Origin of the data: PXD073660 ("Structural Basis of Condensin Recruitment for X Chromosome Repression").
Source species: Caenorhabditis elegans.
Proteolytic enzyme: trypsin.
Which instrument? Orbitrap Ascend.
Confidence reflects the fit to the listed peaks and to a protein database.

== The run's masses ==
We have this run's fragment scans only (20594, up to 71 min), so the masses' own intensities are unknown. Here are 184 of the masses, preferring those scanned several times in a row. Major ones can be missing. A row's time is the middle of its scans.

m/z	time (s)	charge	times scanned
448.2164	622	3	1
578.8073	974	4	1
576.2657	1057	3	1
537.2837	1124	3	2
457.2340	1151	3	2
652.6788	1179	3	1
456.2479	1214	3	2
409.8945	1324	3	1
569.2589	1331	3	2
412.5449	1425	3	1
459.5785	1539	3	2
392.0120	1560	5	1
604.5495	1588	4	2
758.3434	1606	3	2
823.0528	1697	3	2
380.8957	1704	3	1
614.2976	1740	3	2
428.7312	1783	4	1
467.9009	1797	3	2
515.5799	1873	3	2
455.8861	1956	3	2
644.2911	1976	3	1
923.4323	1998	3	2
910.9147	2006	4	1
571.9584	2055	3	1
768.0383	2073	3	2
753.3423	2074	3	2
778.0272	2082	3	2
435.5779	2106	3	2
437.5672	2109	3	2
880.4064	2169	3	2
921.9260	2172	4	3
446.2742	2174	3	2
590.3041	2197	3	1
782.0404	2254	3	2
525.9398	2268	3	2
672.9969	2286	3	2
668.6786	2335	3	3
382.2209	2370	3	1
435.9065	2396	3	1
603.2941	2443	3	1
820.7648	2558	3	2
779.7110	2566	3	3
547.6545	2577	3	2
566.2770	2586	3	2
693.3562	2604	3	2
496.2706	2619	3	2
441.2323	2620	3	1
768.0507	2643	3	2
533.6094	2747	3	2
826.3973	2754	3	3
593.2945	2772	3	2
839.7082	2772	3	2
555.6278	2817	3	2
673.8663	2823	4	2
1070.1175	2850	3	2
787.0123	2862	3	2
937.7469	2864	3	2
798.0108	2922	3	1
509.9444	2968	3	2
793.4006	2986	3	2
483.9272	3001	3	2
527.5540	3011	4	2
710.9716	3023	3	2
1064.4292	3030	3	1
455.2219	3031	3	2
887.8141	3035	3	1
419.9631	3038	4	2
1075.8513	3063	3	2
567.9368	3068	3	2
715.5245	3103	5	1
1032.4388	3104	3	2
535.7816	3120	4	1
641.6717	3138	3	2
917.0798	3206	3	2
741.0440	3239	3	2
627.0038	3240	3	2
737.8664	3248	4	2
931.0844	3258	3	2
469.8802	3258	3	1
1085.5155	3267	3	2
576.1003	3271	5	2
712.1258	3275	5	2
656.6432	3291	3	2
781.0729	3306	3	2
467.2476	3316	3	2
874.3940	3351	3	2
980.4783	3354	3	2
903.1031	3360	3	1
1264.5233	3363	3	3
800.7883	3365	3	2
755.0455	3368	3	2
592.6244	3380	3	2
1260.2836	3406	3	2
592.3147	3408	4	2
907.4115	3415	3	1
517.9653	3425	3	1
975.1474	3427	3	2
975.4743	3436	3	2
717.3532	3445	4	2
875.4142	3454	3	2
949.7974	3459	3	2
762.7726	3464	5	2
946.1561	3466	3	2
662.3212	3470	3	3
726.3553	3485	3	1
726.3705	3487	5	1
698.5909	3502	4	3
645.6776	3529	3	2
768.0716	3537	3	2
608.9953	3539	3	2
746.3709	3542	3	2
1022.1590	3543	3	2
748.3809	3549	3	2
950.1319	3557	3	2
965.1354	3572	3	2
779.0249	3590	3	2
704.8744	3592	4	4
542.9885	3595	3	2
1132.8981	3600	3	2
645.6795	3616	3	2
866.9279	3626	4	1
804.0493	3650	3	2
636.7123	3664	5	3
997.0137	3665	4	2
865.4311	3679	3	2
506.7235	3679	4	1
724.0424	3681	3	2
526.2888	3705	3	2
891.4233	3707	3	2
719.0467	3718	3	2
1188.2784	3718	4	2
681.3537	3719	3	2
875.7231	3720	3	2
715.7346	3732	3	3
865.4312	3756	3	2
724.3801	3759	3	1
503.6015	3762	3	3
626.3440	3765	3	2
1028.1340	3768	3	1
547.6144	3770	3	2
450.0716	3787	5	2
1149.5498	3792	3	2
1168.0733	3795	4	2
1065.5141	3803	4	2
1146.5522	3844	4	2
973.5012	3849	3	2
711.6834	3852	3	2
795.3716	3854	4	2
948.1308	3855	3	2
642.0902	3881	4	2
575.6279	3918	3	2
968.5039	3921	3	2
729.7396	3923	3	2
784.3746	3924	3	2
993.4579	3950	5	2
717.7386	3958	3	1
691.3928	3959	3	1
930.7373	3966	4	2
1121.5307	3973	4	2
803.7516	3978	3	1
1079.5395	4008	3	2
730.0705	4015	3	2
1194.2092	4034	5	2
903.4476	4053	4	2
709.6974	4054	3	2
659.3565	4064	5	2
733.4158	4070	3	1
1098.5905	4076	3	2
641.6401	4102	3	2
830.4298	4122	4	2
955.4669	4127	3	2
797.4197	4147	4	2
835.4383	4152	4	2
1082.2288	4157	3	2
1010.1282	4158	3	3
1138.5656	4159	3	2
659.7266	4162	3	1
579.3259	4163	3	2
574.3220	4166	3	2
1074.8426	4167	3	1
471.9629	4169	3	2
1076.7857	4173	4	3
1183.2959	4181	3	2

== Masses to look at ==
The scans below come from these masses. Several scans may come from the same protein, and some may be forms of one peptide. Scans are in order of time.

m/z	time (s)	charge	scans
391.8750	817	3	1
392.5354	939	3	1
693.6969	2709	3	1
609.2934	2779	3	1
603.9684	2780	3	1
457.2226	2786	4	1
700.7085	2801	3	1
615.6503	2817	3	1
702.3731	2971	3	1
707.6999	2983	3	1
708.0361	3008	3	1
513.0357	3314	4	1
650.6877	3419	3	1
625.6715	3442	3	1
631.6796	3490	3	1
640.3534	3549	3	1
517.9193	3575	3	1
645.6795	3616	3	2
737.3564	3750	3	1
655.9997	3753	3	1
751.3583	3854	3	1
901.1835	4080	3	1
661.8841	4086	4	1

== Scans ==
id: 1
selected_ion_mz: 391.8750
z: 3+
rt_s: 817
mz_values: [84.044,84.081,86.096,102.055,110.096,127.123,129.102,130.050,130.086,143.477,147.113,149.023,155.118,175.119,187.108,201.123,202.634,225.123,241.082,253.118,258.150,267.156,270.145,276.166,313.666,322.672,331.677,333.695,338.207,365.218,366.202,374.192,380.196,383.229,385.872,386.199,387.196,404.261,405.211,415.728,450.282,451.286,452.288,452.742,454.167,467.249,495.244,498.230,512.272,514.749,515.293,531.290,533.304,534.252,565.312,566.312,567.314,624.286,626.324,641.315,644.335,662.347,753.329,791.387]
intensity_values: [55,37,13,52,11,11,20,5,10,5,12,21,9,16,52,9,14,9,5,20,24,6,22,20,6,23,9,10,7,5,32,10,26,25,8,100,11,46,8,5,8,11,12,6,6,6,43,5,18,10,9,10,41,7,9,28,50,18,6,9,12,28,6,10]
Ranking:
  [+26.0157]-KDLEEETRK - 90%
From: Condensin complex subunit capg-1 (capg-1, G5EFJ4)
Fragment assignments: 84.044 E-H2O immonium, 84.081 K-NH3 immonium, 86.096 L/I immonium, 102.055 E immonium, 127.123 a(1), 129.102 y(1)-H2O, 130.086 y(1)-NH3, 147.113 y(1), 155.118 b(1), 202.634 y(3)++, 253.118 b(2)-NH3, 258.150 y(4)-H2O++, 267.156 y(4)++, 270.145 b(2), 322.672 y(5)-H2O++, 331.677 y(5)++, 365.218 b(3)-H2O, 366.202 b(3)-NH3, 383.229 b(3), 385.872 precursor-H2O+++, 386.199 precursor-NH3+++, 387.196 y(6)-H2O++, 404.261 y(3), 452.742 y(7)++, 495.244 b(4)-NH3, 512.272 b(4), 515.293 y(4)-H2O, 533.304 y(4), 624.286 b(5)-NH3, 641.315 b(5), 644.335 y(5)-H2O, 662.347 y(5), 753.329 b(6)-NH3, 791.387 y(6)

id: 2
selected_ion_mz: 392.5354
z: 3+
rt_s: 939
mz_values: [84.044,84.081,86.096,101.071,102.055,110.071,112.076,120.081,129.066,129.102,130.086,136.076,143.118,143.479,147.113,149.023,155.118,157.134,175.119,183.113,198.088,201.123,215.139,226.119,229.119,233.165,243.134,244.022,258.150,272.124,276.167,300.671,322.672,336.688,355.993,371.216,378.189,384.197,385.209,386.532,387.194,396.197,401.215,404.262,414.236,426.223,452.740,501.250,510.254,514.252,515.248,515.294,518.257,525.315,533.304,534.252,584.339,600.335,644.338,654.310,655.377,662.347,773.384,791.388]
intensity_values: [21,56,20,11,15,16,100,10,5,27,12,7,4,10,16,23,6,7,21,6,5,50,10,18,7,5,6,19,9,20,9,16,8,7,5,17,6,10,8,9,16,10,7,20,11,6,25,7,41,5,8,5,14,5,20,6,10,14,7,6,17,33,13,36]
Against scan 1, this peptide measures about 1.98 Da heavier. Recurring here: that scan's y(1), y(3), y(4), y(5), y(6) and y(7)++. Shifted by that mass: that scan's b(2) to 272.124, b(3) to 385.209, b(4) to 514.252.
Ranking:
  K[+27.9949]DLEEETRK - 85%
From: Condensin complex subunit capg-1 (capg-1, G5EFJ4)
Fragment assignments: 84.044 E-H2O immonium, 84.081 K-NH3 immonium, 86.096 L/I immonium, 102.055 E immonium, 129.102 a(1), 130.086 y(1)-NH3, 147.113 y(1), 258.150 y(4)-H2O++, 272.124 b(2), 322.672 y(5)-H2O++, 385.209 b(3), 386.532 precursor-H2O+++, 387.194 y(6)-H2O++, 396.197 y(6)++, 404.262 y(3), 452.740 y(7)++, 501.250 y(8)-H2O++, 510.254 y(8)++, 514.252 b(4), 515.248 b(8)++, 515.294 y(4)-H2O, 533.304 y(4), 644.338 y(5)-H2O, 662.347 y(5), 773.384 y(6)-H2O, 791.388 y(6)

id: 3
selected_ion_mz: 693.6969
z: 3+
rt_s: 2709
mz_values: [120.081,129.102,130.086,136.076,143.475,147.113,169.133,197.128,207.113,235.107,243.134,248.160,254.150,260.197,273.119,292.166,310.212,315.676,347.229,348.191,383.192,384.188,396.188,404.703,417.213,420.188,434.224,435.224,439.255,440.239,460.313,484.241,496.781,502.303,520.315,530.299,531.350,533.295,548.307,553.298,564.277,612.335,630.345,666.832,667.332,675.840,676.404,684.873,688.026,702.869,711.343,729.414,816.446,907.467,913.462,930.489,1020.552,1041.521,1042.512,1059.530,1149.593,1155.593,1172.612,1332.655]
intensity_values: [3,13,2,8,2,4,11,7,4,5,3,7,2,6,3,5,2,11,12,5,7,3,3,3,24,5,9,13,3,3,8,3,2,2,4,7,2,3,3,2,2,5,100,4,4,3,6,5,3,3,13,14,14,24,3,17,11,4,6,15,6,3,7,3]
Ranking:
  YKSGQFPVIENSVPVGETK - 99%
From: Condensin complex subunit capg-1 (capg-1, G5EFJ4)
Fragment assignments: 120.081 F immonium, 129.102 y(1)-H2O, 130.086 y(1)-NH3, 136.076 Y immonium, 147.113 y(1), 169.133 internal PV-CO, 197.128 internal PV, 243.134 internal IE, 248.160 y(2), 254.150 internal PVG, 273.119 internal SGQ, 292.166 b(2), 310.212 internal PVI, 315.676 y(6)++, 383.192 internal PVGE, 396.188 b(7)-NH3++, 404.703 b(7)++, 420.188 internal SGQF, 434.224 y(4), 439.255 internal PVIE, 484.241 internal PVGET, 533.295 y(5), 553.298 internal PVIEN, 564.277 b(5), 612.335 y(6)-H2O, 630.345 y(6), 666.832 b(12)-H2O++, 667.332 b(12)-H2O++ isotope, 675.840 b(12)++, 684.873 y(13)++, 688.026 precursor-NH3+++, 711.343 b(6), 729.414 y(7), 816.446 y(8), 907.467 b(8), 913.462 y(9)-NH3, 930.489 y(9), 1020.552 b(9), 1041.521 y(10)-H2O, 1042.512 y(10)-NH3, 1059.530 y(10), 1149.593 b(10), 1155.593 y(11)-NH3, 1172.612 y(11), 1332.655 b(12)-H2O

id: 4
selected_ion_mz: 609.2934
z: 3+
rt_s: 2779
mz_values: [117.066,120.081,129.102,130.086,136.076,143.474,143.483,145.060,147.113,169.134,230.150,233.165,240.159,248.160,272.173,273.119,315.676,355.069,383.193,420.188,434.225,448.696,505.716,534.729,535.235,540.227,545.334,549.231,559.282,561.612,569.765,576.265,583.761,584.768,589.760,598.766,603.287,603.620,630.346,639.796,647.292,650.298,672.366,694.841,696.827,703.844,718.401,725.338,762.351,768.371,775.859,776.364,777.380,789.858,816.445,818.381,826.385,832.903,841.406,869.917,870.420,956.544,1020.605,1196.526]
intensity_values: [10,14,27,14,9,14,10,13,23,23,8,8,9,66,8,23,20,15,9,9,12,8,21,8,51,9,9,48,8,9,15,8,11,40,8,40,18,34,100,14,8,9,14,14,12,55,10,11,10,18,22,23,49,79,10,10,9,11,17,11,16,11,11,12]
Compared with scan 3, this peptide measures about 253.21 Da lighter. Shared peaks include scan 3's y(1), y(2), y(4), y(6), y(6)++ and y(8).
Ranking:
  SGQFPVIENSVPVGETK and a calcium ion in place of two protons (+37.947 Da), position not fixed by the fragments - 90%
From: Condensin complex subunit capg-1 (capg-1, G5EFJ4)
Fragment assignments: 117.066 a(2), 120.081 F immonium, 129.102 y(1)-H2O, 130.086 y(1)-NH3, 145.060 b(2), 147.113 y(1), 230.150 y(2)-H2O, 248.160 y(2), 273.119 b(3), 315.676 y(6)++, 383.193 internal PVGE, 420.188 b(4), 434.225 y(4), 603.287 precursor-H2O+++, 603.620 precursor-NH3+++, 630.346 y(6), 694.841 y(13)-H2O++, 703.844 y(13)++, 768.371 y(14)-H2O++, 777.380 y(14)++, 816.445 y(8), 832.903 y(15)-NH3++, 841.406 y(15)++, 869.917 y(16)++, 870.420 y(16)++ isotope, 1196.526 b(11)

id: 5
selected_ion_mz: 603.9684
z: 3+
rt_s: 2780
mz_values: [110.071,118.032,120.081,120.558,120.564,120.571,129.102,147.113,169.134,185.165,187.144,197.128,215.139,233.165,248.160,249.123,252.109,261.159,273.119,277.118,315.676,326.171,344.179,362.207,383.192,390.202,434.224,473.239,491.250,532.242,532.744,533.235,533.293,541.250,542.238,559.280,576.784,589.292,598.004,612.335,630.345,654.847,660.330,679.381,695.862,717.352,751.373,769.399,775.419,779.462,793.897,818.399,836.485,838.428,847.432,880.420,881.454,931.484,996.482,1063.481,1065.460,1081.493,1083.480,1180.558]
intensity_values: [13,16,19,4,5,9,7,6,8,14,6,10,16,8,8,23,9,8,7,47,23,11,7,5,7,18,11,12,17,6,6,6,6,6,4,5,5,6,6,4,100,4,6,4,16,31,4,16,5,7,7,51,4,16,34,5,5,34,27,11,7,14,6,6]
Against scan 4, this peptide measures about 15.97 Da lighter. Recurring here: that scan's b(3), y(1), y(2), y(4), y(6) and y(6)++. Shifted by that mass, divided by the ion's charge: that scan's b(11) to 1180.558, y(13)++ to 695.862, y(14)++ to 769.399.
Ranking:
  SGQFPVIENSVPVGETK, carrying a sodium ion in place of a proton (+21.982 Da) at an undetermined site - 90%
From: Condensin complex subunit capg-1 (capg-1, G5EFJ4)
Fragment assignments: 120.081 F immonium, 129.102 y(1)-H2O, 147.113 y(1), 248.160 y(2), 273.119 b(3), 315.676 y(6)++, 383.192 internal PVGE, 434.224 y(4), 532.744 y(10)-NH3++, 533.293 y(5), 589.292 y(11)-NH3++, 612.335 y(6)-H2O, 630.345 y(6), 695.862 y(13)++, 769.399 y(14)++, 880.420 b(8), 1063.481 b(10)-H2O, 1081.493 b(10), 1180.558 b(11)

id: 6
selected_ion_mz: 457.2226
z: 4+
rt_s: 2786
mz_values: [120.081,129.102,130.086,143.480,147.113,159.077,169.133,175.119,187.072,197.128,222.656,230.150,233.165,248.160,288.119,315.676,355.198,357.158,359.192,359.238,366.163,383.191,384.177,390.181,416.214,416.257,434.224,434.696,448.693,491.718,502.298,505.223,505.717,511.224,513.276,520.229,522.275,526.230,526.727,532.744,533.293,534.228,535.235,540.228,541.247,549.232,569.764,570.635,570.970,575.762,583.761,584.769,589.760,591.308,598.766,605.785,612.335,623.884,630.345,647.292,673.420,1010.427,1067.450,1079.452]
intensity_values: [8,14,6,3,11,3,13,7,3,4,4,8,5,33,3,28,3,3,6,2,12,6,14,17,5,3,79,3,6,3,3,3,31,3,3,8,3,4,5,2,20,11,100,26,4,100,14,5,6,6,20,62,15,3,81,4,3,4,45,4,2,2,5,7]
Same neutral mass as scan 4, in a different charge state and at about the same time. The peaks in common include that scan's y(1), y(2), y(4), y(6) and y(6)++.
Ranking:
  SGQFPVIENSVPVGETK, carrying a calcium ion in place of two protons (+37.947 Da) at an undetermined site - 90%
From: Condensin complex subunit capg-1 (capg-1, G5EFJ4)
Fragment assignments: 120.081 F immonium, 129.102 y(1)-H2O, 130.086 y(1)-NH3, 147.113 y(1), 159.077 internal GE-CO, 169.133 internal PV-CO, 187.072 internal GE, 197.128 internal PV, 230.150 y(2)-H2O, 248.160 y(2), 288.119 internal GET, 315.676 y(6)++, 359.192 y(3)-H2O, 383.191 internal PVGE, 416.214 y(4)-H2O, 434.224 y(4), 533.293 y(5), 605.785 y(11)++, 612.335 y(6)-H2O, 630.345 y(6), 1010.427 b(9), 1079.452 b(10)-H2O

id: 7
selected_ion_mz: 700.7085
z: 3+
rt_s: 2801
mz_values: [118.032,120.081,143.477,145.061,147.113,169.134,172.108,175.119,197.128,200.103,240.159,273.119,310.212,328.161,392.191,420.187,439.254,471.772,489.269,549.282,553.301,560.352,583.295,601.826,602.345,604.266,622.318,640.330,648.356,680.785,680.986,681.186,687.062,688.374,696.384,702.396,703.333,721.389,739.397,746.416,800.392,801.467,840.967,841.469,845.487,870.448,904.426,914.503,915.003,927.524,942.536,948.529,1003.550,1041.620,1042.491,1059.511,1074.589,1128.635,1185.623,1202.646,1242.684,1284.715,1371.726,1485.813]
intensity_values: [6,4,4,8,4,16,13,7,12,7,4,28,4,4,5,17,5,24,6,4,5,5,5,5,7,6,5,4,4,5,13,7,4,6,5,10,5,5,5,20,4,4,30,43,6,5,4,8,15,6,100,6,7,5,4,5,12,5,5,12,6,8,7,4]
Against scan 4, this peptide measures about 274.25 Da heavier. Recurring here: scan 4's b(2), b(3) and b(4). Moved by the same mass, divided by the ion's charge: scan 4's y(13)++ to 840.967 (y(15)++ here), y(14)++ to 914.503 (y(16)++ here).
Ranking:
  SGQFPVIENSVPVGETK[+57.0215]VR - 70%
From: Condensin complex subunit capg-1 (capg-1, G5EFJ4), if the peptide is right
Fragment assignments: 120.081 F immonium, 145.061 b(2), 169.134 internal PV-CO, 175.119 y(1), 197.128 internal PV, 273.119 b(3), 310.212 internal PVI, 392.191 a(4), 420.187 b(4), 439.254 internal PVIE, 471.772 y(8)++, 553.301 internal PVIEN, 560.352 y(4), 640.330 internal PVIENS, 746.416 y(6), 840.967 y(15)++, 841.469 y(15)++ isotope, 845.487 y(7), 914.503 y(16)++, 915.003 y(16)++ isotope, 942.536 y(8), 1042.491 b(10)-NH3, 1059.511 b(10), 1128.635 y(10), 1242.684 y(11), 1371.726 y(12)

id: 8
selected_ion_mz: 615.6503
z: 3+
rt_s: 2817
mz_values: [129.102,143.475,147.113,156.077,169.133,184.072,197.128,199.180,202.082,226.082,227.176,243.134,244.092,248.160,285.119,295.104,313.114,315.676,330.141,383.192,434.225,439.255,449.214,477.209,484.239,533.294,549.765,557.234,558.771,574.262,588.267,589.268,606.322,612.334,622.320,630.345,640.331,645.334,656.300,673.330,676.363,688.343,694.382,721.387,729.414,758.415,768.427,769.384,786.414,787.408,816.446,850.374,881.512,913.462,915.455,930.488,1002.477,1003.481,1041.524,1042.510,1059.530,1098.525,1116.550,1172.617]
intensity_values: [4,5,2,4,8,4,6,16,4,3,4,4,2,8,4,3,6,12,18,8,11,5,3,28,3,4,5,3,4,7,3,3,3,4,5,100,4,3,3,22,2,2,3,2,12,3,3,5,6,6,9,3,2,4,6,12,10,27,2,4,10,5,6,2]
Against scan 6, the neutral mass is about 19.07 Da heavier. Shared peaks include that scan's y(1), y(2), y(4), y(5), y(6) and y(6)++.
Ranking:
  [+57.0215]-SGQFPVIENSVPVGETK - 70%
From: Condensin complex subunit capg-1 (capg-1, G5EFJ4), if the peptide is right
Fragment assignments: 129.102 y(1)-H2O, 147.113 y(1), 169.133 internal PV-CO, 184.072 b(2)-H2O, 197.128 internal PV, 202.082 b(2), 226.082 internal EN-H2O, 243.134 internal IE, 244.092 internal EN, 248.160 y(2), 313.114 b(3)-NH3, 315.676 y(6)++, 330.141 b(3), 383.192 internal PVGE, 434.225 y(4), 439.255 internal PVIE, 449.214 a(4), 477.209 b(4), 484.239 internal PVGET, 533.294 y(5), 557.234 b(5)-NH3, 574.262 b(5), 612.334 y(6)-H2O, 630.345 y(6), 640.331 internal PVIENS, 645.334 a(6), 656.300 b(6)-NH3, 673.330 b(6), 676.363 y(13)-NH3++, 729.414 y(7), 758.415 a(7), 769.384 b(7)-NH3, 786.414 b(7), 816.446 y(8), 913.462 y(9)-NH3, 915.455 b(8), 930.488 y(9), 1041.524 y(10)-H2O, 1042.510 y(10)-NH3, 1059.530 y(10), 1098.525 b(10)-H2O, 1172.617 y(11)

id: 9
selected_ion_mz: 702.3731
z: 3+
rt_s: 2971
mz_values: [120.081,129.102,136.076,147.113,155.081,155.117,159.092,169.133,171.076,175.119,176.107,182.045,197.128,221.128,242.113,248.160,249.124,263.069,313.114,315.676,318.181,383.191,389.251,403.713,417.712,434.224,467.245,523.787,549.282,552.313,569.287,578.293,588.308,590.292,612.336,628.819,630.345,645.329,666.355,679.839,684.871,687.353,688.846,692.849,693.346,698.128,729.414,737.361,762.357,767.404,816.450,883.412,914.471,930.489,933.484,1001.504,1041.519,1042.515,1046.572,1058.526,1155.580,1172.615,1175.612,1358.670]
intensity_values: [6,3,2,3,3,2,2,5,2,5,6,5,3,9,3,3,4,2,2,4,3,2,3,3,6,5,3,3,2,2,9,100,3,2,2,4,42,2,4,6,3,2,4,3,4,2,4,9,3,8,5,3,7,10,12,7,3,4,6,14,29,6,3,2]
Relative to scan 3, the neutral mass is about 26.03 Da heavier. Shared peaks include scan 3's y(4), y(6), y(6)++, y(7), y(8), y(9), y(11) and y(13)++. Moved by the same mass, divided by the ion's charge: that scan's b(5) to 590.292, b(6) to 737.361, b(7)++ to 417.712, b(8) to 933.484, b(9) to 1046.572.
Ranking:
  [+26.0157]-YKSGQFPVIENSVPVGETK - 75%
From: Condensin complex subunit capg-1 (capg-1, G5EFJ4), if the peptide is right
Fragment assignments: 120.081 F immonium, 129.102 y(1)-H2O, 136.076 Y immonium, 147.113 y(1), 169.133 internal PV-CO, 197.128 internal PV, 248.160 y(2), 315.676 y(6)++, 318.181 b(2), 383.191 internal PVGE, 417.712 b(7)++, 434.224 y(4), 467.245 b(8)++, 523.787 b(9)++, 578.293 y(11)-NH3++, 588.308 b(10)++, 590.292 b(5), 612.336 y(6)-H2O, 630.345 y(6), 645.329 b(11)++, 679.839 b(12)-H2O++, 684.871 y(13)++, 688.846 b(12)++, 729.414 y(7), 737.361 b(6), 816.450 y(8), 930.489 y(9), 933.484 b(8), 1041.519 y(10)-H2O, 1042.515 y(10)-H2O isotope, 1046.572 b(9), 1155.580 y(11)-NH3, 1172.615 y(11), 1175.612 b(10), 1358.670 b(12)-H2O

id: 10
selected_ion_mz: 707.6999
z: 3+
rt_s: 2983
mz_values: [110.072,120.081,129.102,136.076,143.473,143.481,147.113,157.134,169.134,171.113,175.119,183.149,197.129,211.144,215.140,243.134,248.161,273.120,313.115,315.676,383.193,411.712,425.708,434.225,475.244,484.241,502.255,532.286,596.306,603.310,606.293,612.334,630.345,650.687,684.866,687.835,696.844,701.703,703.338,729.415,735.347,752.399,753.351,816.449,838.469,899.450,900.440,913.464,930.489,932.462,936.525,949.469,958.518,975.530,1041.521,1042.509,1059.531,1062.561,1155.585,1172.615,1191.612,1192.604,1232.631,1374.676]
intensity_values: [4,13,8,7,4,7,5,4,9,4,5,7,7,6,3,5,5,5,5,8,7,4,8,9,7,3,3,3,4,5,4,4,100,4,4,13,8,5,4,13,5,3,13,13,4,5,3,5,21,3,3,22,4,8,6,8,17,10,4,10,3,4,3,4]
Compared with scan 3, this peptide measures about 42.01 Da heavier. Recurring here: scan 3's y(6), y(6)++, y(7), y(8), y(9), y(10), y(11) and y(13)++. Moved by the same mass, divided by the ion's charge: that scan's b(5) to 606.293, b(6) to 753.351, b(7)++ to 425.708, b(8) to 949.469, b(9) to 1062.561.
Ranking:
  [+42.0106]-YKSGQFPVIENSVPVGETK - 70%
From: Condensin complex subunit capg-1 (capg-1, G5EFJ4), if the peptide is right
Fragment assignments: 120.081 F immonium, 129.102 y(1)-H2O, 136.076 Y immonium, 147.113 y(1), 169.134 internal PV-CO, 197.129 internal PV, 215.140 internal IE-CO, 243.134 internal IE, 248.161 y(2), 273.120 internal SGQ, 315.676 y(6)++, 383.193 internal PVGE, 425.708 b(7)++, 434.225 y(4), 475.244 b(8)++, 484.241 internal PVGET, 596.306 b(10)++, 606.293 b(5), 612.334 y(6)-H2O, 630.345 y(6), 684.866 y(13)++, 687.835 b(12)-H2O++, 696.844 b(12)++, 701.703 precursor-H2O+++, 729.415 y(7), 735.347 b(6)-H2O, 753.351 b(6), 816.449 y(8), 913.464 y(9)-NH3, 930.489 y(9), 949.469 b(8), 958.518 y(18)++, 1041.521 y(10)-H2O, 1042.509 y(10)-NH3, 1059.531 y(10), 1062.561 b(9), 1155.585 y(11)-NH3, 1172.615 y(11), 1191.612 b(10), 1374.676 b(12)-H2O

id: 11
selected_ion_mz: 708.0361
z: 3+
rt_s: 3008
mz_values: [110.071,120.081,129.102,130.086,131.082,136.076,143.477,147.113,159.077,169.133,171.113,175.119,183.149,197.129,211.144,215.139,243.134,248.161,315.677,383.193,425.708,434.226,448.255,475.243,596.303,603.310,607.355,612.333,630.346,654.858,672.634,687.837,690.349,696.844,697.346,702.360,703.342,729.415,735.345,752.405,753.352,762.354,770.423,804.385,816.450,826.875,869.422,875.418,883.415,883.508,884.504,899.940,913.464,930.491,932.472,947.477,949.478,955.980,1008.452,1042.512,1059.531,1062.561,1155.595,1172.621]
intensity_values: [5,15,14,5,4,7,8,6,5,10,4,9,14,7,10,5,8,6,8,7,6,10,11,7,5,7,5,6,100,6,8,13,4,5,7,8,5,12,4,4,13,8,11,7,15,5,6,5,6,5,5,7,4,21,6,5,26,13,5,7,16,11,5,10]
Relative to scan 3, the neutral mass is about 43.02 Da heavier. Recurring here: scan 3's y(4), y(6), y(6)++, y(7), y(8), y(9), y(10) and y(11). Moved by the same mass, divided by the ion's charge: scan 3's b(12)++ to 697.346.
Ranking:
  YK[+43.0058]SGQFPVIENSVPVGETK - 65%
  [+43.0058]-YKSGQFPVIENSVPVGETK - 20%
From: Condensin complex subunit capg-1 (capg-1, G5EFJ4)
Fragment assignments under the best match: 120.081 F immonium, 129.102 y(1)-H2O, 130.086 y(1)-NH3, 136.076 Y immonium, 147.113 y(1), 169.133 internal PV-CO, 197.129 internal PV, 215.139 internal IE-CO, 243.134 internal IE, 248.161 y(2), 315.677 y(6)++, 383.193 internal PVGE, 434.226 y(4), 612.333 y(6)-H2O, 630.346 y(6), 697.346 b(12)++, 702.360 precursor-NH3+++, 729.415 y(7), 816.450 y(8), 913.464 y(9)-NH3, 930.491 y(9), 932.472 b(8)-H2O, 1042.512 y(10)-NH3, 1059.531 y(10), 1155.595 y(11)-NH3, 1172.621 y(11)

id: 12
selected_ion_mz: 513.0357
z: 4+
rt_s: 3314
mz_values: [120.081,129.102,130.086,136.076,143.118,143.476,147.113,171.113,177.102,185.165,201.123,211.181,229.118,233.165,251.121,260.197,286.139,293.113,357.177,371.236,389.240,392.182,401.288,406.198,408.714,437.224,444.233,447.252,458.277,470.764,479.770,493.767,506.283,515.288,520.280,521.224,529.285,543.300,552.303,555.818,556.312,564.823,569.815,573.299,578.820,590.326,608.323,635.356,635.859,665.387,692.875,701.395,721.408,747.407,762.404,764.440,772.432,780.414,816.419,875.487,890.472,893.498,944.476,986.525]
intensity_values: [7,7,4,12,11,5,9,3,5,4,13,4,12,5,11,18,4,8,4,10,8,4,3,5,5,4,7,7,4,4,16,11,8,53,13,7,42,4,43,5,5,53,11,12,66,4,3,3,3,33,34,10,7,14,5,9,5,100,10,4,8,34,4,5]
Ranking:
  RTISDKDGIAVIDLYELK - 99%
From: Condensin complex subunit capg-1 (capg-1, G5EFJ4)
Fragment assignments: 129.102 y(1)-H2O, 130.086 y(1)-NH3, 136.076 Y immonium, 143.118 internal GI-CO, 147.113 y(1), 171.113 internal GI, 201.123 internal IS, 229.118 internal ID, 260.197 y(2), 286.139 internal DGI, 293.113 internal YE, 357.177 internal DGIA, 371.236 b(3), 389.240 y(3), 392.182 internal DLY, 406.198 internal LYE, 408.714 b(7)++, 437.224 b(8)++, 447.252 y(7)++, 458.277 b(4), 493.767 b(9)++, 520.280 b(10)-H2O++, 521.224 internal DLYE, 529.285 b(10)++, 552.303 y(4), 569.815 b(11)-H2O++, 573.299 b(5), 578.820 b(11)++, 635.356 b(12)++, 635.859 b(12)++ isotope, 665.387 y(5), 692.875 b(13)++, 701.395 b(6), 762.404 y(6)-H2O, 780.414 y(6), 816.419 b(7), 875.487 y(7)-H2O, 893.498 y(7), 986.525 b(9)

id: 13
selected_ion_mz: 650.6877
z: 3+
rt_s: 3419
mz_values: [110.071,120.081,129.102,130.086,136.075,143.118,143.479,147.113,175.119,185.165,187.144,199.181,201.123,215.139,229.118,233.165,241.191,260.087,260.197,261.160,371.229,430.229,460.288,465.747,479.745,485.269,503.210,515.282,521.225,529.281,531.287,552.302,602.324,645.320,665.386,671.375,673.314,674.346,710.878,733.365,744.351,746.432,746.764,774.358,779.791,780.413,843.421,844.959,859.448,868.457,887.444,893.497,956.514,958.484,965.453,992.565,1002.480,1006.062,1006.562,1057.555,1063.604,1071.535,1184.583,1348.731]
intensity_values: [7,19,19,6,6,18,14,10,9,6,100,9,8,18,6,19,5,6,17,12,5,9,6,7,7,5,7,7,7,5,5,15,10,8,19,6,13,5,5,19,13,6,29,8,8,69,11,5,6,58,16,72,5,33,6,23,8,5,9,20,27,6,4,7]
Against scan 12, this peptide measures about 99.07 Da lighter. Shared peaks include that scan's y(1), y(2), y(4), y(5), y(6) and y(7). Shifted by that mass, divided by the ion's charge: that scan's b(9) to 887.444 (b(8) here), b(10)++ to 479.745 (b(9)++ here), b(11)++ to 529.281 (b(10)++ here).
Ranking:
  TISDK[+57.0215]DGIAVIDLYELK - 50%
  TISD[+57.0215]KDGIAVIDLYELK - 20%
From: Condensin complex subunit capg-1 (capg-1, G5EFJ4), if the peptide is right
Fragment assignments under the best match: 129.102 y(1)-H2O, 130.086 y(1)-NH3, 136.075 Y immonium, 147.113 y(1), 187.144 a(2), 201.123 internal IS, 215.139 b(2), 229.118 internal ID, 260.197 y(2), 371.229 y(3)-H2O, 479.745 b(9)++, 503.210 internal SDK[+57.0215]D, 521.225 internal DLYE, 529.281 b(10)++, 552.302 y(4), 665.386 y(5), 774.358 b(7), 780.413 y(6), 859.448 y(15)-H2O++, 868.457 y(15)++, 887.444 b(8), 893.497 y(7), 958.484 b(9), 992.565 y(8), 1057.555 b(10), 1063.604 y(9), 1348.731 y(12)

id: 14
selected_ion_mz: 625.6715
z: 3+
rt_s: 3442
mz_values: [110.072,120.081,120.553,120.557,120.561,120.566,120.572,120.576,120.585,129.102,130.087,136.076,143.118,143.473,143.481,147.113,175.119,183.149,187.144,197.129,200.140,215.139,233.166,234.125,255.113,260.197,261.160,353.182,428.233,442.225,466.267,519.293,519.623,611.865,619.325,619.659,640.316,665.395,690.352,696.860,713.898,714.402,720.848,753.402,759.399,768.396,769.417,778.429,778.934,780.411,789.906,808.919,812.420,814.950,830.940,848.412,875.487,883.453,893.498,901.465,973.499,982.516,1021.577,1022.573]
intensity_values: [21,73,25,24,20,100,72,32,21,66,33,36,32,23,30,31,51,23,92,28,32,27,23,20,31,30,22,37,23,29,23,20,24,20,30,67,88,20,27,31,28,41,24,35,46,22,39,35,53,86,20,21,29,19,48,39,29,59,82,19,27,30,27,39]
Ranking:
  TIS[-18.0106]DKDGIAVIDLYELK - 30%
  TISD[-18.0106]KDGIAVIDLYELK - 30%
  TISDKD[-18.0106]GIAVIDLYELK - 30%
From: Condensin complex subunit capg-1 (capg-1, G5EFJ4)
Fragment assignments under the best match: 129.102 y(1)-H2O, 130.087 y(1)-NH3, 136.076 Y immonium, 147.113 y(1), 187.144 a(2), 197.129 b(2)-H2O, 215.139 b(2), 260.197 y(2), 442.225 b(9)++, 619.659 precursor-H2O+++, 665.395 y(5), 780.411 y(6), 812.420 b(8), 830.940 y(15)++, 875.487 y(7)-H2O, 883.453 b(9), 893.498 y(7), 982.516 b(10)

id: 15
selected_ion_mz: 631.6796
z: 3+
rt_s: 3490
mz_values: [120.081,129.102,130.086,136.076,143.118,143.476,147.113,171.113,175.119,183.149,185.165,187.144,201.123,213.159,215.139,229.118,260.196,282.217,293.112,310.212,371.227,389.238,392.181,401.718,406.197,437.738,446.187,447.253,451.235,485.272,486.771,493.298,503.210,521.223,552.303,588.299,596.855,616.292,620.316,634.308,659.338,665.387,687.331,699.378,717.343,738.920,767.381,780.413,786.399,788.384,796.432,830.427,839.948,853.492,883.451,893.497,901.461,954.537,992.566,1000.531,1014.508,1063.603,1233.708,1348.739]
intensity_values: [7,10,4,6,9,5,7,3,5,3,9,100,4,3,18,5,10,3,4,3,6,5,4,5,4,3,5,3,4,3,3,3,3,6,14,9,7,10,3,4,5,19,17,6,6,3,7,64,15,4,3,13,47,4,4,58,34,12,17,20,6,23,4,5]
Compared with scan 12, this peptide measures about 156.10 Da lighter. Recurring here: that scan's y(1), y(2), y(3), y(4), y(5), y(6), y(7) and y(7)++. Shifted by that mass, divided by the ion's charge: scan 12's b(3) to 215.139 (b(2) here), b(9) to 830.427 (b(8) here), b(10)++ to 451.235 (b(9)++ here).
Ranking:
  TISDKDGIAVIDLYELK - 99%
From: Condensin complex subunit capg-1 (capg-1, G5EFJ4)
Fragment assignments: 129.102 y(1)-H2O, 130.086 y(1)-NH3, 136.076 Y immonium, 143.118 internal GI-CO, 147.113 y(1), 171.113 internal GI, 185.165 internal VI-CO, 187.144 a(2), 201.123 internal IS, 213.159 internal VI, 215.139 b(2), 229.118 internal ID, 260.196 y(2), 293.112 internal YE, 371.227 y(3)-H2O, 389.238 y(3), 392.181 internal DLY, 406.197 internal LYE, 446.187 internal SDKD, 447.253 y(7)++, 451.235 b(9)++, 521.223 internal DLYE, 552.303 y(4), 665.387 y(5), 717.343 b(7), 738.920 y(13)++, 780.413 y(6), 796.432 y(14)++, 830.427 b(8), 839.948 y(15)++, 883.451 b(9)-H2O, 893.497 y(7), 901.461 b(9), 992.566 y(8), 1000.531 b(10), 1063.603 y(9), 1233.708 y(11), 1348.739 y(12)

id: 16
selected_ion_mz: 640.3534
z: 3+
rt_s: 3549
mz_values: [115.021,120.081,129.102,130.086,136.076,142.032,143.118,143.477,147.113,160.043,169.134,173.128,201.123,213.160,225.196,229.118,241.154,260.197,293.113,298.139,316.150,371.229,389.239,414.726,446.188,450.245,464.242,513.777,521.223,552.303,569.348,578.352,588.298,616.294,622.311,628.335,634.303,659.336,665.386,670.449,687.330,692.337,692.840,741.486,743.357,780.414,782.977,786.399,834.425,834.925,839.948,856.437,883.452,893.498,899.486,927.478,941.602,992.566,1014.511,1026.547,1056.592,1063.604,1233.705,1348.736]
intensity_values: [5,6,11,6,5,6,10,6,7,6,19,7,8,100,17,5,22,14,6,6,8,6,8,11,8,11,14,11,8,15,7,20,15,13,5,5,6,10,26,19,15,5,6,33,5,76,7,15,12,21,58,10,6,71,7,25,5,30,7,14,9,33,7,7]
Ranking:
  [+26.0157]-TISDKDGIAVIDLYELK - 45%
From: Condensin complex subunit capg-1 (capg-1, G5EFJ4), if the peptide is right
Fragment assignments: 129.102 y(1)-H2O, 130.086 y(1)-NH3, 136.076 Y immonium, 147.113 y(1), 173.128 internal IS-CO, 201.123 internal IS, 213.160 a(2), 229.118 internal ID, 241.154 b(2), 260.197 y(2), 293.113 internal YE, 298.139 internal ISD-H2O, 316.150 internal ISD, 371.229 y(3)-H2O, 389.239 y(3), 446.188 internal SDKD, 464.242 b(9)++, 513.777 b(10)++, 521.223 internal DLYE, 552.303 y(4), 665.386 y(5), 743.357 b(7), 780.414 y(6), 839.948 y(15)++, 856.437 b(8), 893.498 y(7), 899.486 a(9), 927.478 b(9), 992.566 y(8), 1026.547 b(10), 1063.604 y(9), 1233.705 y(11), 1348.736 y(12)

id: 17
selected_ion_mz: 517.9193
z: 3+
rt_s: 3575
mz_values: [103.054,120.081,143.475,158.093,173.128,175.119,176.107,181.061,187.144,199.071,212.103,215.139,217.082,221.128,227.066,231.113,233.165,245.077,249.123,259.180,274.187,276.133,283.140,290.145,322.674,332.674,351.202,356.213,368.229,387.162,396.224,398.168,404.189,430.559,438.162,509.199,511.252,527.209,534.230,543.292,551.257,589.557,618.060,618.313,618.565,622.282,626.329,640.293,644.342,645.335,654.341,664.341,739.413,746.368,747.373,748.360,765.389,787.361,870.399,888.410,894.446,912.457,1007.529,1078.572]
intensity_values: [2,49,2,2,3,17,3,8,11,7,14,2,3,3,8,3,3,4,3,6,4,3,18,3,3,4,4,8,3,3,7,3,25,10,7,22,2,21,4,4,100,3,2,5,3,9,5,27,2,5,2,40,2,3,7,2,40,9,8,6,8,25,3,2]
Ranking:
  EDPNALFTLFNDR - 99%
From: Condensin complex subunit capg-1 (capg-1, G5EFJ4)
Fragment assignments: 120.081 F immonium, 158.093 y(1)-NH3, 175.119 y(1), 187.144 internal TL-CO, 212.103 internal PN, 215.139 internal TL, 217.082 a(2), 221.128 internal FT-CO, 227.066 b(2)-H2O, 231.113 internal FT-H2O, 245.077 b(2), 249.123 internal FT, 276.133 y(4)++, 283.140 internal PNA, 290.145 y(2), 332.674 y(5)++, 387.162 y(3)-NH3, 396.224 internal PNAL, 398.168 internal DPNA, 404.189 y(3), 438.162 b(4)-H2O, 509.199 b(5)-H2O, 527.209 b(5), 534.230 y(4)-NH3, 543.292 internal PNALF, 551.257 y(4), 622.282 b(6)-H2O, 640.293 b(6), 644.342 internal PNALFT, 645.335 y(11)-H2O++, 654.341 y(11)++, 664.341 y(5), 747.373 y(6)-H2O, 748.360 y(6)-NH3, 765.389 y(6), 787.361 b(7), 870.399 b(8)-H2O, 888.410 b(8), 894.446 y(7)-H2O, 912.457 y(7), 1007.529 y(8)-H2O, 1078.572 y(9)-H2O

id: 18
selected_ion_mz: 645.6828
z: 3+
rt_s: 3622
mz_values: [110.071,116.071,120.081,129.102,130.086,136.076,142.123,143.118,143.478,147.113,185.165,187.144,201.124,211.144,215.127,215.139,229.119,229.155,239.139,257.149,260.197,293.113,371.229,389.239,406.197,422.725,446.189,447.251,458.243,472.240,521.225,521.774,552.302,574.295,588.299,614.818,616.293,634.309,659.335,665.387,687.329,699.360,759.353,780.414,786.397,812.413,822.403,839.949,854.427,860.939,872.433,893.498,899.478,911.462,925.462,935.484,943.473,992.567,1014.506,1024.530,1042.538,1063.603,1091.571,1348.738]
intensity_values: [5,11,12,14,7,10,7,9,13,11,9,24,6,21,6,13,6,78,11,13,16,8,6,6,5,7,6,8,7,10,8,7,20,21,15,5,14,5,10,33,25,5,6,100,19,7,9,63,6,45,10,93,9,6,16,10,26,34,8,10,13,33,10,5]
Ranking:
  [+42.0106]-TISDKDGIAVIDLYELK - 30%
From: Condensin complex subunit capg-1 (capg-1, G5EFJ4), if the peptide is right
Fragment assignments: 116.071 a(1), 129.102 y(1)-H2O, 130.086 y(1)-NH3, 136.076 Y immonium, 147.113 y(1), 201.124 internal IS, 229.119 internal ID, 229.155 a(2), 239.139 b(2)-H2O, 257.149 b(2), 260.197 y(2), 293.113 internal YE, 371.229 y(3)-H2O, 389.239 y(3), 406.197 internal LYE, 446.189 internal SDKD, 447.251 y(7)++, 472.240 b(9)++, 521.225 internal DLYE, 521.774 b(10)++, 552.302 y(4), 665.387 y(5), 759.353 b(7), 780.414 y(6), 839.949 y(15)++, 854.427 b(8)-H2O, 872.433 b(8), 893.498 y(7), 925.462 b(9)-H2O, 943.473 b(9), 992.567 y(8), 1024.530 b(10)-H2O, 1042.538 b(10), 1063.603 y(9), 1348.738 y(12)

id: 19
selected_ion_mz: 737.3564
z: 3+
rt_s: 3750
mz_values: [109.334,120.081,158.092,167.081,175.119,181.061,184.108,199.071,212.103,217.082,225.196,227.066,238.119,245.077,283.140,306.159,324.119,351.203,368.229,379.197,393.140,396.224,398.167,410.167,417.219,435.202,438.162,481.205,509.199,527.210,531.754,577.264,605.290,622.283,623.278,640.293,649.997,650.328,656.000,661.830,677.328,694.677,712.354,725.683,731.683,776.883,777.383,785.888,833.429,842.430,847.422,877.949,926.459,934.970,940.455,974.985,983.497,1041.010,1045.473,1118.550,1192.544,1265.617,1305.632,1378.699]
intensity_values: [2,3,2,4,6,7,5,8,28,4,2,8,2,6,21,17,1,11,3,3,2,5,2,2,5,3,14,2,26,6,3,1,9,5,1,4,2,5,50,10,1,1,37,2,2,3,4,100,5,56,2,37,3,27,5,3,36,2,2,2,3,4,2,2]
Relative to scan 17, this peptide measures about 658.31 Da heavier. Recurring here: scan 17's b(2), b(5), b(6) and y(1). Moved by the same mass, divided by the ion's charge: that scan's y(4)++ to 605.290 (y(9)++ here), y(5)++ to 661.830 (y(10)++ here), y(11)++ to 983.497 (y(16)++ here).
Ranking:
  EDPNALFTLFNDRIEEMR - 99%
From: Condensin complex subunit capg-1 (capg-1, G5EFJ4)
Fragment assignments: 120.081 F immonium, 158.092 y(1)-NH3, 175.119 y(1), 184.108 internal PN-CO, 212.103 internal PN, 217.082 a(2), 227.066 b(2)-H2O, 245.077 b(2), 283.140 internal PNA, 306.159 y(2), 324.119 b(3)-H2O, 396.224 internal PNAL, 398.167 internal DPNA, 417.219 y(6)++, 435.202 y(3), 438.162 b(4)-H2O, 509.199 b(5)-H2O, 527.210 b(5), 531.754 y(8)++, 605.290 y(9)++, 622.283 b(6)-H2O, 640.293 b(6), 656.000 y(16)+++, 661.830 y(10)++, 677.328 y(5), 712.354 y(11)++, 731.683 precursor-NH3+++, 776.883 y(12)-H2O++, 777.383 y(12)-H2O++ isotope, 785.888 y(12)++, 833.429 y(6), 842.430 y(13)++, 877.949 y(14)++, 926.459 y(15)-NH3++, 934.970 y(15)++, 974.985 y(16)-NH3++, 983.497 y(16)++, 1041.010 y(17)++, 1045.473 y(8)-NH3, 1192.544 y(9)-NH3, 1305.632 y(10)-NH3

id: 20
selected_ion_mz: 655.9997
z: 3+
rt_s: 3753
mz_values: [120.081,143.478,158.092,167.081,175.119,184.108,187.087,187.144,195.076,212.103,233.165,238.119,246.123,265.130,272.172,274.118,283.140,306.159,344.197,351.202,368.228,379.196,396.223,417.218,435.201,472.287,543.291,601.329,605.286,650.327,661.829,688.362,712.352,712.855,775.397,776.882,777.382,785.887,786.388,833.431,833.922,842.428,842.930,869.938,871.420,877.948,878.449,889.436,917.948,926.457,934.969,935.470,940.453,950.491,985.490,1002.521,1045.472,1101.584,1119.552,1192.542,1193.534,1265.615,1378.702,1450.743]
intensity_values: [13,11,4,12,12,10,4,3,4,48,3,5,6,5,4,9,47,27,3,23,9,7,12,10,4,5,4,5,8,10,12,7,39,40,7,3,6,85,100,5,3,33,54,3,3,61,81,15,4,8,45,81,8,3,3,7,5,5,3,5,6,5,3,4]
Compared with scan 19, the neutral mass is about 244.07 Da lighter. Shared peaks include that scan's y(6)++, y(9)++, y(10)++, y(11)++, y(12)++, y(13)++, y(14)++ and y(15)++. Shifted by that mass: scan 19's b(5) to 283.140 (b(3) here), b(6) to 396.223 (b(4) here).
Ranking:
  PNALFTLFNDRIEEMR - 99%
From: Condensin complex subunit capg-1 (capg-1, G5EFJ4)
Fragment assignments: 120.081 F immonium, 158.092 y(1)-NH3, 175.119 y(1), 184.108 a(2), 195.076 b(2)-NH3, 212.103 b(2), 265.130 b(3)-H2O, 283.140 b(3), 306.159 y(2), 368.228 a(4), 379.196 b(4)-NH3, 396.223 b(4), 417.218 y(6)++, 435.201 y(3), 543.291 b(5), 605.286 y(9)++, 650.327 precursor-NH3+++, 661.829 y(10)++, 712.352 y(11)++, 712.855 y(11)++ isotope, 776.882 y(12)-H2O++, 777.382 y(12)-H2O++ isotope, 785.887 y(12)++, 786.388 y(12)++ isotope, 833.431 y(6), 833.922 y(13)-NH3++, 842.428 y(13)++, 842.930 y(13)++ isotope, 877.948 y(14)++, 878.449 y(14)++ isotope, 926.457 y(15)-NH3++, 934.969 y(15)++, 935.470 y(15)++ isotope, 1045.472 y(8)-NH3, 1192.542 y(9)-NH3

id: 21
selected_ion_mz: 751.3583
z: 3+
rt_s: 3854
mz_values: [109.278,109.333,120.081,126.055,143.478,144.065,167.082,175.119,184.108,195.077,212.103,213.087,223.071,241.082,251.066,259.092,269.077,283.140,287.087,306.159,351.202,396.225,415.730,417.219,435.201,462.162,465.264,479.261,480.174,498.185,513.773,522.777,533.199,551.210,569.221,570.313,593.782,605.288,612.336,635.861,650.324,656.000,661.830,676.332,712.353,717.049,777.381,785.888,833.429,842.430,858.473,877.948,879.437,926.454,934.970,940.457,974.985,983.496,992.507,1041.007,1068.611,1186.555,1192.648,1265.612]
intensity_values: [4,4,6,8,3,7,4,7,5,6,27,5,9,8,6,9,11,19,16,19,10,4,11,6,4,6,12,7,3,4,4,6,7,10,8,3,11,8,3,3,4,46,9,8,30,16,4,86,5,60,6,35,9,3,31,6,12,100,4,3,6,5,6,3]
Compared with scan 19, this peptide measures about 42.01 Da heavier. Shared peaks include scan 19's y(11)++, y(12)++, y(13)++, y(14)++, y(15)++, y(16)++, y(16)+++ and y(17)++. Shifted by that mass: that scan's b(2) to 287.087, b(5) to 569.221.
Ranking:
  [+42.0106]-EDPNALFTLFNDRIEEMR - 85%
From: Condensin complex subunit capg-1 (capg-1, G5EFJ4)
Fragment assignments: 120.081 F immonium, 144.065 a(1), 175.119 y(1), 184.108 internal PN-CO, 212.103 internal PN, 213.087 internal DP, 259.092 a(2), 269.077 b(2)-H2O, 283.140 internal PNA, 287.087 b(2), 306.159 y(2), 396.225 internal PNAL, 417.219 y(6)++, 435.201 y(3), 480.174 b(4)-H2O, 498.185 b(4), 551.210 b(5)-H2O, 569.221 b(5), 605.288 y(9)++, 656.000 y(16)+++, 661.830 y(10)++, 712.353 y(11)++, 777.381 y(12)-NH3++, 785.888 y(12)++, 833.429 y(6), 842.430 y(13)++, 877.948 y(14)++, 926.454 y(15)-NH3++, 934.970 y(15)++, 974.985 y(16)-NH3++, 983.496 y(16)++, 1041.007 y(17)++

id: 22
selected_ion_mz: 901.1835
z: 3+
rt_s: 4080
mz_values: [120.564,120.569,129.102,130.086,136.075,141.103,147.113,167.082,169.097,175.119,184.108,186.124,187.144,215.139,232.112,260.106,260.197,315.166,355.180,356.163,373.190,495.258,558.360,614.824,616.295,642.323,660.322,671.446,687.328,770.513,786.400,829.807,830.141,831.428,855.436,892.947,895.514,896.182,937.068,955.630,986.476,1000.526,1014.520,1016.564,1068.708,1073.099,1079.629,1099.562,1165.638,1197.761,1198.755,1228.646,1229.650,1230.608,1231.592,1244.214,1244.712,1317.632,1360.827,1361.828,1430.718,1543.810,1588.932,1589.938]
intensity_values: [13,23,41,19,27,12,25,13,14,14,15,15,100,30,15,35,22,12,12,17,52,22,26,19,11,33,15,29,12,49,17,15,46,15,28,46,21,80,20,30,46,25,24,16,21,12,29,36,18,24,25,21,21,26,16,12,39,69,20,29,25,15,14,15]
Against scan 15, the neutral mass is about 808.51 Da heavier. The peaks in common include scan 15's b(2), b(10), y(1) and y(2). Shifted by that mass, divided by the ion's charge: scan 15's y(3) to 1197.761 (y(10) here), y(4) to 1360.827 (y(11) here), y(6) to 1588.932 (y(13) here), y(15)++ to 1244.214 (y(22)++ here).
Ranking:
  TISDKDGIAVIDLYELK[+57.0215]VLNALLK - 90%
From: Condensin complex subunit capg-1 (capg-1, G5EFJ4)
Fragment assignments: 129.102 y(1)-H2O, 130.086 y(1)-NH3, 136.075 Y immonium, 147.113 y(1), 187.144 y(3)++, 215.139 b(2), 260.197 y(2), 558.360 y(5), 614.824 b(12)++, 660.322 b(6), 671.446 y(6), 770.513 y(7), 829.807 y(22)+++, 895.514 precursor-NH3+++, 955.630 y(8), 1000.526 b(10), 1068.708 y(9), 1197.761 y(10), 1198.755 y(10) isotope, 1228.646 b(12), 1229.650 b(12) isotope, 1244.214 y(22)++, 1360.827 y(11), 1361.828 y(11) isotope, 1588.932 y(13), 1589.938 y(13) isotope

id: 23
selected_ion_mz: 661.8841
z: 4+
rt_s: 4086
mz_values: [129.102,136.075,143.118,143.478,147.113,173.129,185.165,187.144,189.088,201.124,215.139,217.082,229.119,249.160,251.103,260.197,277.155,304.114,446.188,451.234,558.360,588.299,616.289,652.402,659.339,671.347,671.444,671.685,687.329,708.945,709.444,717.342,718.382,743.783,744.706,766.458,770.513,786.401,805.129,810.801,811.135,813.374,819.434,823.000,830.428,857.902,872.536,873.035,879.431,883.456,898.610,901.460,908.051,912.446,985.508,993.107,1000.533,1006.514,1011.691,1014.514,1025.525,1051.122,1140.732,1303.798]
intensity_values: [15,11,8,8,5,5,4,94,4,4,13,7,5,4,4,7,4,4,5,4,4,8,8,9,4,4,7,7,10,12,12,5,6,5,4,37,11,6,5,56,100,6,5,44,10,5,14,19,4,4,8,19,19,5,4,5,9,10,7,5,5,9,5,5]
Compared with scan 22, this peptide measures about 57.02 Da lighter. Shared peaks include scan 22's b(2), b(10), y(1), y(2), y(3)++, y(5), y(6) and y(7). Moved by the same mass, divided by the ion's charge: that scan's y(8) to 898.610, y(9) to 1011.691, y(10) to 1140.732, y(11) to 1303.798, y(22)+++ to 810.801.
Ranking:
  TISDKDGIAVIDLYELKVLNALLK - 99%
From: Condensin complex subunit capg-1 (capg-1, G5EFJ4)
Fragment assignments: 129.102 y(1)-H2O, 136.075 Y immonium, 147.113 y(1), 173.129 internal IS-CO, 187.144 y(3)++, 201.124 internal IS, 215.139 b(2), 229.119 internal ID, 249.160 internal LY-CO, 260.197 y(2), 277.155 internal LY, 446.188 internal SDKD, 451.234 b(9)++, 558.360 y(5), 652.402 y(11)++, 671.444 y(6), 708.945 y(12)++, 709.444 y(12)++ isotope, 717.342 b(7), 766.458 y(13)++, 770.513 y(7), 810.801 y(22)+++, 811.135 y(22)+++ isotope, 823.000 y(14)++, 830.428 b(8), 872.536 y(15)++, 873.035 y(15)++ isotope, 883.456 b(9)-H2O, 898.610 y(8), 901.460 b(9), 908.051 y(16)++, 993.107 y(18)++, 1000.533 b(10), 1011.691 y(9), 1140.732 y(10), 1303.798 y(11)

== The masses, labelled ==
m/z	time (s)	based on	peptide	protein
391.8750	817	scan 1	[+26.0157]-KDLEEETRK	capg-1
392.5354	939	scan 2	K[+27.9949]DLEEETRK	capg-1
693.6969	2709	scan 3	YKSGQFPVIENSVPVGETK	capg-1
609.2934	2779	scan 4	SGQFPVIENSVPVGETK with a calcium ion in place of two protons (+37.947 Da); the site is not settled	capg-1
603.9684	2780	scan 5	SGQFPVIENSVPVGETK and a sodium ion in place of a proton (+21.982 Da), position not fixed by the fragments	capg-1
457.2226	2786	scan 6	SGQFPVIENSVPVGETK + a calcium ion in place of two protons (+37.947 Da) (site open)	capg-1
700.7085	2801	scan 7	SGQFPVIENSVPVGETK[+57.0215]VR (uncertain)	capg-1, if the peptide is right
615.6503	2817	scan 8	[+57.0215]-SGQFPVIENSVPVGETK (uncertain)	capg-1, if the peptide is right
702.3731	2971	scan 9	[+26.0157]-YKSGQFPVIENSVPVGETK (uncertain)	capg-1, if the peptide is right
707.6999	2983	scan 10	[+42.0106]-YKSGQFPVIENSVPVGETK (uncertain)	capg-1, if the peptide is right
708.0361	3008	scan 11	YK[+43.0058]SGQFPVIENSVPVGETK (site uncertain)	capg-1
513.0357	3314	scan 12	RTISDKDGIAVIDLYELK	capg-1
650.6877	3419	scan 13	TISDK[+57.0215]DGIAVIDLYELK (uncertain)	capg-1, if the peptide is right
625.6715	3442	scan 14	TIS[-18.0106]DKDGIAVIDLYELK (site uncertain)	capg-1
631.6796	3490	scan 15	TISDKDGIAVIDLYELK	capg-1
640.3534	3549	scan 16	[+26.0157]-TISDKDGIAVIDLYELK (only a guess)	capg-1, if the peptide is right
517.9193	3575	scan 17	EDPNALFTLFNDR	capg-1
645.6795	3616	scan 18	[+42.0106]-TISDKDGIAVIDLYELK (only a guess)	capg-1, if the peptide is right
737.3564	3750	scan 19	EDPNALFTLFNDRIEEMR	capg-1
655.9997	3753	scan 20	PNALFTLFNDRIEEMR	capg-1
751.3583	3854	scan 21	[+42.0106]-EDPNALFTLFNDRIEEMR	capg-1
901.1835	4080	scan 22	TISDKDGIAVIDLYELK[+57.0215]VLNALLK	capg-1
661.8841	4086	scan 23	TISDKDGIAVIDLYELKVLNALLK	capg-1

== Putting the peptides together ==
- Scans 1, 2, 3, 4, 5, 6, 11, 12, 14, 15, 17, 19, 20, 21, 22 and 23: 9 peptides of Condensin complex subunit capg-1 (capg-1, G5EFJ4). These scans cover residues 626-643, 646-664, 667-675 and 679-703 of its 1153 residues. Scans 7, 8, 9, 10, 13, 16 and 18 may belong here too.